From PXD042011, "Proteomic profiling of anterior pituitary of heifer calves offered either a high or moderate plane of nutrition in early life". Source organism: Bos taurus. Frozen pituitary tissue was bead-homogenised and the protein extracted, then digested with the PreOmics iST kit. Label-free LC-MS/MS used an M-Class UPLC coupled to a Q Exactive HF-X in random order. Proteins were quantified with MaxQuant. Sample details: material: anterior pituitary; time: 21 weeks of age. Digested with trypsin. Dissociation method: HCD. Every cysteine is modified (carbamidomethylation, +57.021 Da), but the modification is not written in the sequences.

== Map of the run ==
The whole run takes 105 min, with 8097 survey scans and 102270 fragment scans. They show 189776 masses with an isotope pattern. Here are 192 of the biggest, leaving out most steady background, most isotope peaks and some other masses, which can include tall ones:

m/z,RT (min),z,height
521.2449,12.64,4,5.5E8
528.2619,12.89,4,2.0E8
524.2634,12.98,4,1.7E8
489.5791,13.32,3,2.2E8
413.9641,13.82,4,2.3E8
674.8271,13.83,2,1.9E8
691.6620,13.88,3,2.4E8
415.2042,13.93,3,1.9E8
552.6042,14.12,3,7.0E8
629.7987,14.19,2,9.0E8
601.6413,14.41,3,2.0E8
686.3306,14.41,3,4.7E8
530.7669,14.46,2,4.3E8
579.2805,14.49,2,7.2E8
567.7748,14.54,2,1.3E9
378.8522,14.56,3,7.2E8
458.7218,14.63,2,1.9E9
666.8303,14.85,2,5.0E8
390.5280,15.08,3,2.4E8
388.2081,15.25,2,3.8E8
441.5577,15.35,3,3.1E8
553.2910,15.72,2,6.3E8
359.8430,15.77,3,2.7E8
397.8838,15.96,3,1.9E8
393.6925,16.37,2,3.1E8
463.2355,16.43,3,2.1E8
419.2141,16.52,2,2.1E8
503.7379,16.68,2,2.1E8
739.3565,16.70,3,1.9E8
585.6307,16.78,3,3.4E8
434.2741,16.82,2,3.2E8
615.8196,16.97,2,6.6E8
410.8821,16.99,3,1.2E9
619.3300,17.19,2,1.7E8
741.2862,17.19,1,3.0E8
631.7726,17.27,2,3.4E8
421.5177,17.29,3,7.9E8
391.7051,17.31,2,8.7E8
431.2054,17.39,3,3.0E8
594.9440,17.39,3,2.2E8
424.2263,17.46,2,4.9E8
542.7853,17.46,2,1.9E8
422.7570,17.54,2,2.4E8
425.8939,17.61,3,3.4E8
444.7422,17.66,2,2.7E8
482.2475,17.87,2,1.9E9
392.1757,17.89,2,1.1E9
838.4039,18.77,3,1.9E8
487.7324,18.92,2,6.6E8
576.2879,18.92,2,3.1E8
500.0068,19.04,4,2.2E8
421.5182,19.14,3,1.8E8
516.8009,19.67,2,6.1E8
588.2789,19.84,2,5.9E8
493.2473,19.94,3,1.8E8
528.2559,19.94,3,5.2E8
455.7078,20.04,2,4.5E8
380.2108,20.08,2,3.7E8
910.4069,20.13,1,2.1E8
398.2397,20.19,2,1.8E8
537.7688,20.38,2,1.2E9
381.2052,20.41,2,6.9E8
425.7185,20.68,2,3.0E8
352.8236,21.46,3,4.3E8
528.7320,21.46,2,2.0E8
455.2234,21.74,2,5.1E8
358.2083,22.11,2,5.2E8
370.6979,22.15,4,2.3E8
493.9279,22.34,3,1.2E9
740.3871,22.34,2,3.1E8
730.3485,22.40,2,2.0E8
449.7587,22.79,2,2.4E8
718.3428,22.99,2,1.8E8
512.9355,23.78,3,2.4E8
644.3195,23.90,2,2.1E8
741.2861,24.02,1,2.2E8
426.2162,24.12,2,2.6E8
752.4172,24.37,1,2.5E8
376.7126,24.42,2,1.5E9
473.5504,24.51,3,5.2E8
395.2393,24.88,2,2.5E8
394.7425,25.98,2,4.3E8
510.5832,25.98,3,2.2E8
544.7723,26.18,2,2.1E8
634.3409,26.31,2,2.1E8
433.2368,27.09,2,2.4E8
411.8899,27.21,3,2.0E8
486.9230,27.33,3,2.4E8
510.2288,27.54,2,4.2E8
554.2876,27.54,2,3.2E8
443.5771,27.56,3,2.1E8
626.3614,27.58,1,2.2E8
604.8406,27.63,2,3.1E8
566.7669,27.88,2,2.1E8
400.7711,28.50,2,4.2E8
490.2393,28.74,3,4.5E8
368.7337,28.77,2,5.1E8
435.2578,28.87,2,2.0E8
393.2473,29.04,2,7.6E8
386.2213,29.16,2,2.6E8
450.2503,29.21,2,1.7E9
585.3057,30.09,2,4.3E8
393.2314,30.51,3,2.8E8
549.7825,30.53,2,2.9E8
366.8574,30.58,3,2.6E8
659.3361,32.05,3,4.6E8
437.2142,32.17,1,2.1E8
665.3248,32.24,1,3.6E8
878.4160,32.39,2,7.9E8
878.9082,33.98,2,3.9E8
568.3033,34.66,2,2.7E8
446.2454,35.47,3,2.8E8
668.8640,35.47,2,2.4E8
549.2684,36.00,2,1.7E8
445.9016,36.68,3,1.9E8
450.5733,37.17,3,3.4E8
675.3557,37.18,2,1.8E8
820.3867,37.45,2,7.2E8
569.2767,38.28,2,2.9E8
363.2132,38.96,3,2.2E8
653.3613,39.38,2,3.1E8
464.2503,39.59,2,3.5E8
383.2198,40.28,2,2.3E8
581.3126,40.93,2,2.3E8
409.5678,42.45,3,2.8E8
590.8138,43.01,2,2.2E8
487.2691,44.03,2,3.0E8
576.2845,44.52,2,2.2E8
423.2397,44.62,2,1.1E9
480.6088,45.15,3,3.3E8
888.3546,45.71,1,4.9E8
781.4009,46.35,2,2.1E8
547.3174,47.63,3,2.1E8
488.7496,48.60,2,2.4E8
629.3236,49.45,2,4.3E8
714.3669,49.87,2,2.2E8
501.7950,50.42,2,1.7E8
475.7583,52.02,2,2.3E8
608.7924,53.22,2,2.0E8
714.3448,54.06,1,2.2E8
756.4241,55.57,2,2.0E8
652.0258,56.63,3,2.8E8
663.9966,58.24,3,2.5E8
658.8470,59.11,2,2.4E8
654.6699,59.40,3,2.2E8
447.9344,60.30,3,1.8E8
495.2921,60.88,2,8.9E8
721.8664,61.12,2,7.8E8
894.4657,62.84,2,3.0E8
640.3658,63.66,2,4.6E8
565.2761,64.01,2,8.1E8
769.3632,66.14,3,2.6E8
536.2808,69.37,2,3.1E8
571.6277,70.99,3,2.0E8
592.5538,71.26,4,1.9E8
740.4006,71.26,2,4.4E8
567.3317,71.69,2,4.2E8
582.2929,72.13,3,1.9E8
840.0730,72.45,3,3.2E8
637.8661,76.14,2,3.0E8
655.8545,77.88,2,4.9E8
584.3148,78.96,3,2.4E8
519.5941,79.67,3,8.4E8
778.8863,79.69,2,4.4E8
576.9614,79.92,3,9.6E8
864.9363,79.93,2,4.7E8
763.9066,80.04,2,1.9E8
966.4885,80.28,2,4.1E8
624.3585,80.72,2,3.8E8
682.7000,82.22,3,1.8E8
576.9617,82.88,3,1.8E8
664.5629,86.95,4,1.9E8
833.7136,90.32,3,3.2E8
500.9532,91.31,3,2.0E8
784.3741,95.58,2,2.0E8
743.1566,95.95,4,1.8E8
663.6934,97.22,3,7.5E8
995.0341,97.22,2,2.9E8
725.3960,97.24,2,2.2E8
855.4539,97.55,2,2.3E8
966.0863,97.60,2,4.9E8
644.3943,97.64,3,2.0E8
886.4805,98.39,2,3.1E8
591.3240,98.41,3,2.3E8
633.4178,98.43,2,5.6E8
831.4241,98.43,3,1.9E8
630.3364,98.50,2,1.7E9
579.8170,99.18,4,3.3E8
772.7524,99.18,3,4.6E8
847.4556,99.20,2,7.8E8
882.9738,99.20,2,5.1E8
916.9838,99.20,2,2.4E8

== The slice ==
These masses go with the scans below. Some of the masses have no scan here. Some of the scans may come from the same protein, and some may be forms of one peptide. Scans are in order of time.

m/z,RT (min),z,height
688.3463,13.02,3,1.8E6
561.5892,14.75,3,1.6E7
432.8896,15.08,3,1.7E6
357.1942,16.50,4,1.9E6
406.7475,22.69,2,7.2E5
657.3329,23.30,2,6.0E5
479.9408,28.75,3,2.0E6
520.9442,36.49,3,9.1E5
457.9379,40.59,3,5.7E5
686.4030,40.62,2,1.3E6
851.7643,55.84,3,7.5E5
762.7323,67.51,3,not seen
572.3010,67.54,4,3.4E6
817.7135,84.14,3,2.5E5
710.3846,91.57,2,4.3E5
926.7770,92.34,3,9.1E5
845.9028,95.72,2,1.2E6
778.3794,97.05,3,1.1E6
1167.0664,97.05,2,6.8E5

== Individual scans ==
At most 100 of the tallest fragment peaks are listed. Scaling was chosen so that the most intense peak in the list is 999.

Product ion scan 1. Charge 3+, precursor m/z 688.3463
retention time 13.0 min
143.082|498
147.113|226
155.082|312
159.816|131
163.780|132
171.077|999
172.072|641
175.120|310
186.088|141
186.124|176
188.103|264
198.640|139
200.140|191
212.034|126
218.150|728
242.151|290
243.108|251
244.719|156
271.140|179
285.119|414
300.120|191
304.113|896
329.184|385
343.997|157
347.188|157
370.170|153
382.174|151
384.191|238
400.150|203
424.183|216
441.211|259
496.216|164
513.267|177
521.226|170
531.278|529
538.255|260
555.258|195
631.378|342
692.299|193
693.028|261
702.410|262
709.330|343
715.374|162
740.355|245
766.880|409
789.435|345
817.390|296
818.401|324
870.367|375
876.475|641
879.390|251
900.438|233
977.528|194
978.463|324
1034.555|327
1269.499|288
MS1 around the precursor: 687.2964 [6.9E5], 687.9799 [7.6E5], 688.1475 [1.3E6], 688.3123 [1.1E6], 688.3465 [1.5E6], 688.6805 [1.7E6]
Best match: KAETTPSGQEGTSSAGKVEAK
Estimated confidence: confident
Competing matches: n/a
Protein: G protein regulated inducer of neurite outgrowth 1 (GPRIN1, F1N748)
Labelled peaks: {"y1": 147.113, "y2": 218.150, "y3": 347.188, "y6": 631.378, "y7": 702.410, "y8": 789.435, "y9": 876.475, "y10": 977.528, "y11": 1034.555, "y16^2+": 766.880, "y17^2+": 817.390, "b2": 200.140, "b3": 329.184, "b5": 531.278, "b7": 715.374, "b9": 900.438, "b5-H2O": 513.267, "internal-PSGQ": 370.170}

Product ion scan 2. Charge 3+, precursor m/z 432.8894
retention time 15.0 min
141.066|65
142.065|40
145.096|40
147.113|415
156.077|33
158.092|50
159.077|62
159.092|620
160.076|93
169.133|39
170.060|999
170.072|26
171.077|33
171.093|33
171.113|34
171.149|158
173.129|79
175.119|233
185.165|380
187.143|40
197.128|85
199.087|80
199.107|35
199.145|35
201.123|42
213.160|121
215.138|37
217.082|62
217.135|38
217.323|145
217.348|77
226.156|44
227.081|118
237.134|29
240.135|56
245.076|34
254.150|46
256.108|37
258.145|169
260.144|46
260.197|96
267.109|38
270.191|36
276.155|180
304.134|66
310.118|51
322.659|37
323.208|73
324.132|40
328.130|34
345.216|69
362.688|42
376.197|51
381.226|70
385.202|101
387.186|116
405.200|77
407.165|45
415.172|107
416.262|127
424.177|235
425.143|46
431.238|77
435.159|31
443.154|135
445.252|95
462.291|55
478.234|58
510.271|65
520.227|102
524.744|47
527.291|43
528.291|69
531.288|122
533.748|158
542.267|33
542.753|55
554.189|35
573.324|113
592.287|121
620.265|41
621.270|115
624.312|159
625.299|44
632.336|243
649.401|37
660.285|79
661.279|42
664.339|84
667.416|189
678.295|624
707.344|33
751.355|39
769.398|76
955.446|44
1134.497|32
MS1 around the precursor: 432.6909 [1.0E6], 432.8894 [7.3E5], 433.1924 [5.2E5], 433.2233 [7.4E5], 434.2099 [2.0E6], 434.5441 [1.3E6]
Best match: LVEGEHTDAAVR
Estimated confidence: confident
Competing matches: n/a
Protein: PDZ domain-containing protein GIPC2 (GIPC2, Q1JQD4)
Labelled peaks: {"y1": 175.119, "y4": 416.262, "y5": 531.288, "y6": 632.336, "y7": 769.398, "y7^2+": 385.202, "y9^2+": 478.234, "y10^2+": 542.753, "y11^2+": 592.287, "b2": 213.160, "y1-NH3": 158.092, "y7-H2O^2+": 376.197, "y10-H2O^2+": 533.748, "a2": 185.165}
Probably mixed in: WGTDEEK [z=2] - y1 147.113, y2 276.155, y3 405.200, y4 520.227, y5 621.270, y6 678.295

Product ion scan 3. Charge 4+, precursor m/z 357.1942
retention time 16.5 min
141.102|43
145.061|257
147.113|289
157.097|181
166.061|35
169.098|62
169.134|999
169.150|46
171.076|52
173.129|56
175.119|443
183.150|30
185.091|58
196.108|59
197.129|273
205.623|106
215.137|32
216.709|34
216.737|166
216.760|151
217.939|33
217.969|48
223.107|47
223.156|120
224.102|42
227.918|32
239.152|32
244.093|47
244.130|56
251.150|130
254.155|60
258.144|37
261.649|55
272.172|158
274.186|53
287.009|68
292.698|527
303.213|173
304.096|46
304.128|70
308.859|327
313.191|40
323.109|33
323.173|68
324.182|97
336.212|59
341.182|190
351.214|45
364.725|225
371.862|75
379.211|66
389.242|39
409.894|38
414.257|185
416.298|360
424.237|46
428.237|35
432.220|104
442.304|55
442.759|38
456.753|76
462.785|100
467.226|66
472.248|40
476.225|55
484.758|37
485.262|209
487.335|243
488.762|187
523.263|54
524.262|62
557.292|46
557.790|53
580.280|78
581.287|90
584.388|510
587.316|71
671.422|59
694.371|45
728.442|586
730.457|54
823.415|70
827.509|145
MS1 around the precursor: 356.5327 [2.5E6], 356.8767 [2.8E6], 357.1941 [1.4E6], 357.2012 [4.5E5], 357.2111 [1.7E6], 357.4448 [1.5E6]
Best match: AGALHITDTTGGRR
Estimated confidence: probable
Competing matches: n/a
Protein: DIRAS family GTPase 3 (DIRAS3, Q3ZBQ6)
Labelled peaks: {"y1": 175.119, "y6^2+": 324.182, "y8^2+": 432.220, "y9^2+": 488.762, "y10^2+": 557.292, "y10^3+": 371.862, "b4": 313.191, "y4-NH3": 428.237, "y10^2+ isotope": 557.790}

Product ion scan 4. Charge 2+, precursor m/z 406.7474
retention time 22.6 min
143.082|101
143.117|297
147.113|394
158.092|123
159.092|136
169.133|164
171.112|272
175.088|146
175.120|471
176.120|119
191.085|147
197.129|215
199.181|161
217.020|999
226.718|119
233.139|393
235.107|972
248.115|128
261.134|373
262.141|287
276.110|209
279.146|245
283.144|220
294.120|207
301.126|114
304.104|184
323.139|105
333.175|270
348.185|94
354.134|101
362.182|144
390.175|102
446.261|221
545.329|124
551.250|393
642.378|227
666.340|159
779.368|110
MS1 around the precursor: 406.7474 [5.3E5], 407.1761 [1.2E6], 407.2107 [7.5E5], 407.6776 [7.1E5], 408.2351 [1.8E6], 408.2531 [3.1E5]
Best match: VAPVALDK
Estimated confidence: confident
Competing matches: n/a
Protein: G protein regulated inducer of neurite outgrowth 1 (GPRIN1, F1N748)
Labelled peaks: {"y1": 147.113, "y2": 262.141, "y4": 446.261, "y5": 545.329, "y6": 642.378, "b2": 171.112, "a2": 143.117}

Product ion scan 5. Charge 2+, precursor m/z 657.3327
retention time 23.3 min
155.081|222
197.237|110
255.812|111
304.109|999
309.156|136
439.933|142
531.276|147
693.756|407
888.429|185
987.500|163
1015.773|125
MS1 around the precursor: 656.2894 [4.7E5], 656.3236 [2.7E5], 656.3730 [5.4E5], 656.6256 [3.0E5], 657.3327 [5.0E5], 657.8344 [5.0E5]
Best match: GPATVEEVPSEAK
Estimated confidence: probable
Competing matches: n/a
Protein: PDZ domain-containing protein GIPC2 (GIPC2, Q1JQD4)
Labelled peaks: {"y5": 531.276, "y8": 888.429, "y9": 987.500, "b2": 155.081, "b4-H2O": 309.156}

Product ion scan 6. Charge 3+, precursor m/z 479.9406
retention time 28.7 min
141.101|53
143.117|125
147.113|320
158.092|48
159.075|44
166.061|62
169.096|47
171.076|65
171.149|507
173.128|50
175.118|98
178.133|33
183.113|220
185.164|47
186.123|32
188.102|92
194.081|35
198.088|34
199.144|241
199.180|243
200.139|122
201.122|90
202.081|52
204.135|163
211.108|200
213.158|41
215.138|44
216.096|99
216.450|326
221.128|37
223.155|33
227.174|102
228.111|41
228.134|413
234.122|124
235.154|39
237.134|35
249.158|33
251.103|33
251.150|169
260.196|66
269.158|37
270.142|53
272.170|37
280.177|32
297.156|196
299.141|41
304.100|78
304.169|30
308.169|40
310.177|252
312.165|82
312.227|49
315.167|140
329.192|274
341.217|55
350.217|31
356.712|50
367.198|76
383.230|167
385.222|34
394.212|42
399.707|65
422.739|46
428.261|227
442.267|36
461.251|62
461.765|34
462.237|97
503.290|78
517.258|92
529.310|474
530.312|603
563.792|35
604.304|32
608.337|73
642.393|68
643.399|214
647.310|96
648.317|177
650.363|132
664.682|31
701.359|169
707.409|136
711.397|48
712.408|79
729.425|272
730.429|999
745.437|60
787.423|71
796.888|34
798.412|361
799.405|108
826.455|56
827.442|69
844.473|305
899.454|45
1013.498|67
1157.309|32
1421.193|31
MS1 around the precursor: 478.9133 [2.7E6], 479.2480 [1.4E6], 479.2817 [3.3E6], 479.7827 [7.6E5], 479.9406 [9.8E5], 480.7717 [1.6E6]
Best match: VVLINTPPGDREK
Estimated confidence: confident
Competing matches: n/a
Protein: Putative hydroxypyruvate isomerase (HYI, E1BAZ4)
Labelled peaks: {"y1": 147.113, "y5": 604.304, "y6": 701.359, "y7": 798.412, "y7^2+": 399.707, "y8": 899.454, "y9": 1013.498, "y10^2+": 563.792, "b2": 199.144, "b3": 312.227, "a2": 171.149}
Probably mixed in: LNSLTVGPR [z=2] - y1 175.118, b2 228.134, y2 272.170, b3 315.167, y3 329.192, y4 428.261, y5 529.310, y6 642.393, y7 729.425

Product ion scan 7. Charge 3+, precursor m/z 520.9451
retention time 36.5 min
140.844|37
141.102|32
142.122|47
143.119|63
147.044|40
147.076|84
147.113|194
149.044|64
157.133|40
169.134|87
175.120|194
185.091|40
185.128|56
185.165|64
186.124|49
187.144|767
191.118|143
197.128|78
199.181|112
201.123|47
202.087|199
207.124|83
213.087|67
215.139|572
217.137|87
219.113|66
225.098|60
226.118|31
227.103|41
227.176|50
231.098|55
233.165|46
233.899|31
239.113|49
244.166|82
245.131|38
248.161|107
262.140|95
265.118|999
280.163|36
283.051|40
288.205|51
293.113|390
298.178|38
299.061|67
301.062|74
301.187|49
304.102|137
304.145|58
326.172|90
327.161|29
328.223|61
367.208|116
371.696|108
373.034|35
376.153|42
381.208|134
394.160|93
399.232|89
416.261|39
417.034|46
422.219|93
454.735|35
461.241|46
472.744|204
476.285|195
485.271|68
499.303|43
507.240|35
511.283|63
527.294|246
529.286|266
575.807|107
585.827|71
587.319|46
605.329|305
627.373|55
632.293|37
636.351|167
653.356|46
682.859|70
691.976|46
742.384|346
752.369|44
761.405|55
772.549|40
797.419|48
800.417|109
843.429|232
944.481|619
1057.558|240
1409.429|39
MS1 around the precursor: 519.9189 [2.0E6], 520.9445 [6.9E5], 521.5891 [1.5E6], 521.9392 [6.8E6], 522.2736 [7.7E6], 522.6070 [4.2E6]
Best match: REIQPHFLEYTK
Estimated confidence: probable
Competing matches: n/a
Protein: a variant or close relative of MHC class II antigen (BoLA-DRB3, Q8MHP1)
Labelled peaks: {"y1": 147.113, "y2": 248.161, "y5": 653.356, "y6": 800.417, "b3": 399.232, "b4": 527.294, "b6": 761.405, "b6^2+": 381.208, "b7^2+": 454.735, "b8^2+": 511.283, "b9^2+": 575.807, "b3-H2O^2+": 191.118}

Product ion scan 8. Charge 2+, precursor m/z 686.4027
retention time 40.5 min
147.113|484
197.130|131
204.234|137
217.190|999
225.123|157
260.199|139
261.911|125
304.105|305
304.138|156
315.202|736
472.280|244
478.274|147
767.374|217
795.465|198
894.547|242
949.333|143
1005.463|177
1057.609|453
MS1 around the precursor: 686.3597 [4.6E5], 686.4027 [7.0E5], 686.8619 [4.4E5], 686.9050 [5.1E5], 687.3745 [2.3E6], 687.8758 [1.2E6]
Best match: RVEPIVTVYPAK
Estimated confidence: probable
Competing matches: n/a
Protein: MHC class II antigen (BoLA-DRB3, Q8MHP1)
Labelled peaks: {"y1": 147.113, "y3": 315.202, "y4": 478.274, "b7": 795.465, "b8": 894.547, "b9": 1057.609}

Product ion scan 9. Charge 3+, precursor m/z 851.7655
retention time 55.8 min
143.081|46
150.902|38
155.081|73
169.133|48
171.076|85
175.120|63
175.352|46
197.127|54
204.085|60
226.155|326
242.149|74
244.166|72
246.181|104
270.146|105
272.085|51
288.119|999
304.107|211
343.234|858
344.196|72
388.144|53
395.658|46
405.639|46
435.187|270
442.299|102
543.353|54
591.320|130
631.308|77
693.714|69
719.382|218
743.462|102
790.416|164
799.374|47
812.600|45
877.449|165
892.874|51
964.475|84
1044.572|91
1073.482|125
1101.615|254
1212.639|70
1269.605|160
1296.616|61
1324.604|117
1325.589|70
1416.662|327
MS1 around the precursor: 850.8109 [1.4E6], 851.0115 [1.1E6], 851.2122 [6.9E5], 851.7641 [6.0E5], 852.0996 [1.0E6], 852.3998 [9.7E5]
Best match: RGTYIQASSSDSAQGSDVSLTVPKV
Estimated confidence: confident
Competing matches: n/a
Protein: MHC class I antigen (BoLA, K7QEP5)
Labelled peaks: {"y2": 246.181, "y3": 343.234, "y4": 442.299, "y5": 543.353, "y7": 743.462, "y11": 1101.615, "b5": 591.320, "b6": 719.382, "b7": 790.416, "b8": 877.449, "b9": 964.475, "b13": 1324.604, "y12-NH3": 1212.639, "a13": 1296.616, "internal-QGSD": 388.144}

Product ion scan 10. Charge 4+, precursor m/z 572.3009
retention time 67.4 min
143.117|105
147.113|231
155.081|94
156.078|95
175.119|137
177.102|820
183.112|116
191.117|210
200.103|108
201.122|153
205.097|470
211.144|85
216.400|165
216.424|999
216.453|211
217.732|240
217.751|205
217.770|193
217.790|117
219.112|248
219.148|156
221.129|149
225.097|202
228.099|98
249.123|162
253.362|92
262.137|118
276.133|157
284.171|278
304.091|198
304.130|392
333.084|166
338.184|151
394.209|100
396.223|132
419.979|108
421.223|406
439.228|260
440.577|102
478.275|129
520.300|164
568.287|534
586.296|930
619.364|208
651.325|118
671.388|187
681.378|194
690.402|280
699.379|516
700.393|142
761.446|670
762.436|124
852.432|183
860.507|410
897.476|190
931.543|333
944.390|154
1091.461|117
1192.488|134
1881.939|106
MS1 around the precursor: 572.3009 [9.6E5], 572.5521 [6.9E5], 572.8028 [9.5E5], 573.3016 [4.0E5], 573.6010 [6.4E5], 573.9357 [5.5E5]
Best match: HSITFLCGDGGPLAVAAVVHHK
Estimated confidence: confident
Competing matches: n/a
Protein: Glutathione S-transferase LANCL1 (LANCL1, F1MVX2)
Labelled peaks: {"y1": 147.113, "y2": 284.171, "y4": 520.300, "y5": 619.364, "y6": 690.402, "y7": 761.446, "y8": 860.507, "y9": 931.543, "b2": 225.097, "b3": 338.184, "b4": 439.228, "b5": 586.296, "b6": 699.379, "b5-H2O": 568.287, "a6": 671.388, "internal-GP": 155.081, "internal-SI-H2O": 183.112, "internal-SI": 201.122, "internal-PL": 211.144, "internal-TF-CO": 221.129, "internal-TF": 249.123, "internal-CGD": 333.084}

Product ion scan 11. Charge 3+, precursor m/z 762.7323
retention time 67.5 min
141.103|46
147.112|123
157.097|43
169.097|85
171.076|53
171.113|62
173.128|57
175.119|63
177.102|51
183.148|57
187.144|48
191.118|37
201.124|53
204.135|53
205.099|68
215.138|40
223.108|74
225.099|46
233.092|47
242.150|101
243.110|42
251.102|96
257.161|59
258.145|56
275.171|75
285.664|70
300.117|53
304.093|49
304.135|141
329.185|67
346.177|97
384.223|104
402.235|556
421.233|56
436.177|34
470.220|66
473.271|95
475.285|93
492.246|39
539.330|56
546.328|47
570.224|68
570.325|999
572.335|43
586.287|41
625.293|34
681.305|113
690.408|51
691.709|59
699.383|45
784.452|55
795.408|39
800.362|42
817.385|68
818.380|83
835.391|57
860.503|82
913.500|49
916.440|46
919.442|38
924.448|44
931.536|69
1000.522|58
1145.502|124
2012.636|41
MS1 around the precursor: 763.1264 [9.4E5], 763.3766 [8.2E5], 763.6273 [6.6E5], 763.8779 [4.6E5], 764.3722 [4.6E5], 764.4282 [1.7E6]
Same neutral mass as scan 10, in a different charge state and at about the same time. Shared peaks include scan 10's b2, b6, y1, y6, y8 and y9.
Best match: HSITFLCGDGGPLAVAAVVHHK
Estimated confidence: probable
Competing matches: n/a
Protein: Glutathione S-transferase LANCL1 (LANCL1, F1MVX2)
Labelled peaks: {"y1": 147.112, "y3": 421.233, "y6": 690.408, "y8": 860.503, "y9": 931.536, "b2": 225.099, "b6": 699.383, "b8": 916.440, "b11": 1145.502}

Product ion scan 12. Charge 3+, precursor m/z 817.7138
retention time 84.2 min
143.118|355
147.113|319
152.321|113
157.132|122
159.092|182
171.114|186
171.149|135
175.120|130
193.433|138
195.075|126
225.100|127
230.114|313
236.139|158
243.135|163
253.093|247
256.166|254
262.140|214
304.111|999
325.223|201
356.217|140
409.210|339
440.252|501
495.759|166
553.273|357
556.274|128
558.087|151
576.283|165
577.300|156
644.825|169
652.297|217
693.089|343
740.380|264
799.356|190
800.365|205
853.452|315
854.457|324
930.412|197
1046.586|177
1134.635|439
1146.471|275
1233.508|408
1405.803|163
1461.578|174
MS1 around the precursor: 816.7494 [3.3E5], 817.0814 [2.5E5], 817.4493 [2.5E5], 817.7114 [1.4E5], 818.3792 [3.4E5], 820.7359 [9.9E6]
Best match: EIVEESDIM[Oxidation]LKEGYENFFDK
Estimated confidence: probable
Competing matches: n/a
Protein: 5'-nucleotidase (LOC534181, A0A3Q1MUV7)
Labelled peaks: {"y1": 147.113, "y2": 262.140, "y3": 409.210, "y4": 556.274, "y6": 799.356, "b2": 243.135}

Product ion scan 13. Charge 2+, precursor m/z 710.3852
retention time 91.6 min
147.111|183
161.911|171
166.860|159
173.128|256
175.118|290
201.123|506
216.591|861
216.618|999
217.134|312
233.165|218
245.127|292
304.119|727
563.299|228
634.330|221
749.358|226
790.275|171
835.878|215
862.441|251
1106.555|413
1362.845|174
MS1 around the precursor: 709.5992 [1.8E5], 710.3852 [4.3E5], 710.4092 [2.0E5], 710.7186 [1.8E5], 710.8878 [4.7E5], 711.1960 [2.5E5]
Best match: SLLPFLDAPYQR
Estimated confidence: confident
Competing matches: n/a
Protein: E3 ubiquitin-protein ligase RNF213 (LOC509283, A0A3Q1LV49)
Labelled peaks: {"y1": 175.118, "y4": 563.299, "y5": 634.330, "y6": 749.358, "y7": 862.441, "y9": 1106.555, "b2": 201.123, "a2": 173.128}

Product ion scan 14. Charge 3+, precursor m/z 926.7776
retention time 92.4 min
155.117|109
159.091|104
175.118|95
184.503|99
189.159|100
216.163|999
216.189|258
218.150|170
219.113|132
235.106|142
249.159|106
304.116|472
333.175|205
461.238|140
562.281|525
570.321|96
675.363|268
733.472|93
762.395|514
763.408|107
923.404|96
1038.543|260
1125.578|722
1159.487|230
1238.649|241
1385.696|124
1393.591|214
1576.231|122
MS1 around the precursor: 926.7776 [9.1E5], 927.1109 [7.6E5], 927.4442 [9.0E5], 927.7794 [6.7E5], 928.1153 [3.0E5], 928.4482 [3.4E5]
Best match: GYGLCHGTAGNAYAFLSLYSLTQDAK
Estimated confidence: probable
Competing matches: n/a
Protein: Glutathione S-transferase LANCL1 (LANCL1, F1MVX2)
Labelled peaks: {"y2": 218.150, "y3": 333.175, "y4": 461.238, "y5": 562.281, "y6": 675.363, "y7": 762.395, "y9": 1038.543, "y10": 1125.578, "y11": 1238.649, "b12": 1159.487, "b14": 1393.591, "internal-AF": 219.113, "internal-AY": 235.106}

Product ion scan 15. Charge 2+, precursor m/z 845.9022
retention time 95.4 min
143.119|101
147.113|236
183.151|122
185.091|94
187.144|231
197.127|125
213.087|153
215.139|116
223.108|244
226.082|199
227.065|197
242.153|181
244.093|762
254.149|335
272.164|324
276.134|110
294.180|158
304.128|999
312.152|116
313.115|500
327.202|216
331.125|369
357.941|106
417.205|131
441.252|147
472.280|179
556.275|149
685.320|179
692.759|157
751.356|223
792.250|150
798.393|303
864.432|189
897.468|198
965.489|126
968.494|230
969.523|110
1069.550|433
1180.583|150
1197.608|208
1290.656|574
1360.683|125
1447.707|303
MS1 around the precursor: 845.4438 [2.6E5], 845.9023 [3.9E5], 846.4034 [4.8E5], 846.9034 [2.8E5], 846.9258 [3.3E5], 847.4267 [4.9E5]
Best match: DQSYQTAVLEDFFK
Estimated confidence: confident
Competing matches: n/a
Protein: peptidylprolyl isomerase (FKBP7, F6RD06)
Labelled peaks: {"y1": 147.113, "y2": 294.180, "y3": 441.252, "y4": 556.275, "y5": 685.320, "y6": 798.393, "y7": 897.468, "y8": 968.494, "y9": 1069.550, "y10": 1197.608, "y11": 1360.683, "y12": 1447.707, "b2": 244.093, "b3": 331.125, "y10-NH3": 1180.583, "b2-H2O": 226.082, "b2-NH3": 227.065, "b3-H2O": 313.115}

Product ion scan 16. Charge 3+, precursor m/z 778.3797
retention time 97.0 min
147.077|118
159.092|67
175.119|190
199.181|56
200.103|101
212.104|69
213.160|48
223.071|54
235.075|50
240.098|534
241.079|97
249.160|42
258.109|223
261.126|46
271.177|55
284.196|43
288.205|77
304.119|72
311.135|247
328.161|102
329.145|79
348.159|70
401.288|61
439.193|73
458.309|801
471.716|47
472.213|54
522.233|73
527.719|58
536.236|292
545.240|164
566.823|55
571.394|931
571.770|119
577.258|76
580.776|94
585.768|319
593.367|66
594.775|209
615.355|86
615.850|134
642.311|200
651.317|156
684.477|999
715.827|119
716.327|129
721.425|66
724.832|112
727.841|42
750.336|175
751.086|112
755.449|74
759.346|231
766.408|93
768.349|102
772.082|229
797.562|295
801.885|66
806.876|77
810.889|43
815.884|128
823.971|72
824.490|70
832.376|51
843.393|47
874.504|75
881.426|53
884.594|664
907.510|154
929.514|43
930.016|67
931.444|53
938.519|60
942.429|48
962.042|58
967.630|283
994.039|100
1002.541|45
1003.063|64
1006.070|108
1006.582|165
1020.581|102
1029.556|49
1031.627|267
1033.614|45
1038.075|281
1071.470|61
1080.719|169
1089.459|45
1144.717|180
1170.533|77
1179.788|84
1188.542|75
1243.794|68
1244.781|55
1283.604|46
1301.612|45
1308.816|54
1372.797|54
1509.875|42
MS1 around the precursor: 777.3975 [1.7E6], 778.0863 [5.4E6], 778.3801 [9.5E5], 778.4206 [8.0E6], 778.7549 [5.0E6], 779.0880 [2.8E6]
Best match: YLNDAYQCADVIWQYGLLK
Estimated confidence: probable
Competing matches: n/a
Protein: Glutathione S-transferase LANCL1 (LANCL1, F1MVX2)
Labelled peaks: {"y5": 593.367, "y6": 721.425, "y7": 907.510, "y8": 1020.581, "b5": 577.258, "a2": 249.160, "W immonium": 159.092}

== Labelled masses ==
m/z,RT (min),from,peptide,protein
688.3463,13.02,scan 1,KAETTPSGQEGTSSAGKVEAK,GPRIN1
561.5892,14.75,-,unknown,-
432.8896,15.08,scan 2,LVEGEHTDAAVR,GIPC2
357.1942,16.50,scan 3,AGALHITDTTGGRR,DIRAS3
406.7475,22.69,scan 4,VAPVALDK,GPRIN1
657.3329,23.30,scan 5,GPATVEEVPSEAK,GIPC2
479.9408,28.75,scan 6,VVLINTPPGDREK,HYI
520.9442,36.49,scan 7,REIQPHFLEYTK,a variant or close relative of BoLA-DRB3
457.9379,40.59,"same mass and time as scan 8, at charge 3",RVEPIVTVYPAK,BoLA-DRB3
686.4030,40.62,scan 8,RVEPIVTVYPAK,BoLA-DRB3
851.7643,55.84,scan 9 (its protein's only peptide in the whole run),RGTYIQASSSDSAQGSDVSLTVPKV,BoLA (rests on one peptide)
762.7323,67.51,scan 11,HSITFLCGDGGPLAVAAVVHHK,LANCL1
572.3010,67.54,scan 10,HSITFLCGDGGPLAVAAVVHHK,LANCL1
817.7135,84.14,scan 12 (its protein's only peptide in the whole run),EIVEESDIM[Oxidation]LKEGYENFFDK,5'-nucleotidase (A0A3Q1MUV7) (rests on one peptide)
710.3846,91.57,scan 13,SLLPFLDAPYQR,E3 ubiquitin-protein ligase RNF213 (A0A3Q1LV49)
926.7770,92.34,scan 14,GYGLCHGTAGNAYAFLSLYSLTQDAK,LANCL1
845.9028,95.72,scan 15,DQSYQTAVLEDFFK,FKBP7
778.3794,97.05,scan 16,YLNDAYQCADVIWQYGLLK,LANCL1
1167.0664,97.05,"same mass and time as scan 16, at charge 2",YLNDAYQCADVIWQYGLLK,LANCL1

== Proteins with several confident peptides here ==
- Scans 1 and 4: 2 peptides of G protein regulated inducer of neurite outgrowth 1 (GPRIN1, F1N748). These scans cover residues 597-617 and 645-652 of its 963 residues.
- Scans 2 and 5: 2 peptides of PDZ domain-containing protein GIPC2 (GIPC2, Q1JQD4). These scans cover residues 19-30 and 231-243 of its 313 residues.
- Scans 7 and 8: 2 peptides of MHC class II antigen (BoLA-DRB3, Q8MHP1) or of its close relatives.
- Scans 10, 11, 14 and 16: 3 peptides of Glutathione S-transferase LANCL1 (LANCL1, F1MVX2). These scans cover residues 102-123, 298-316 and 318-343 of its 399 residues.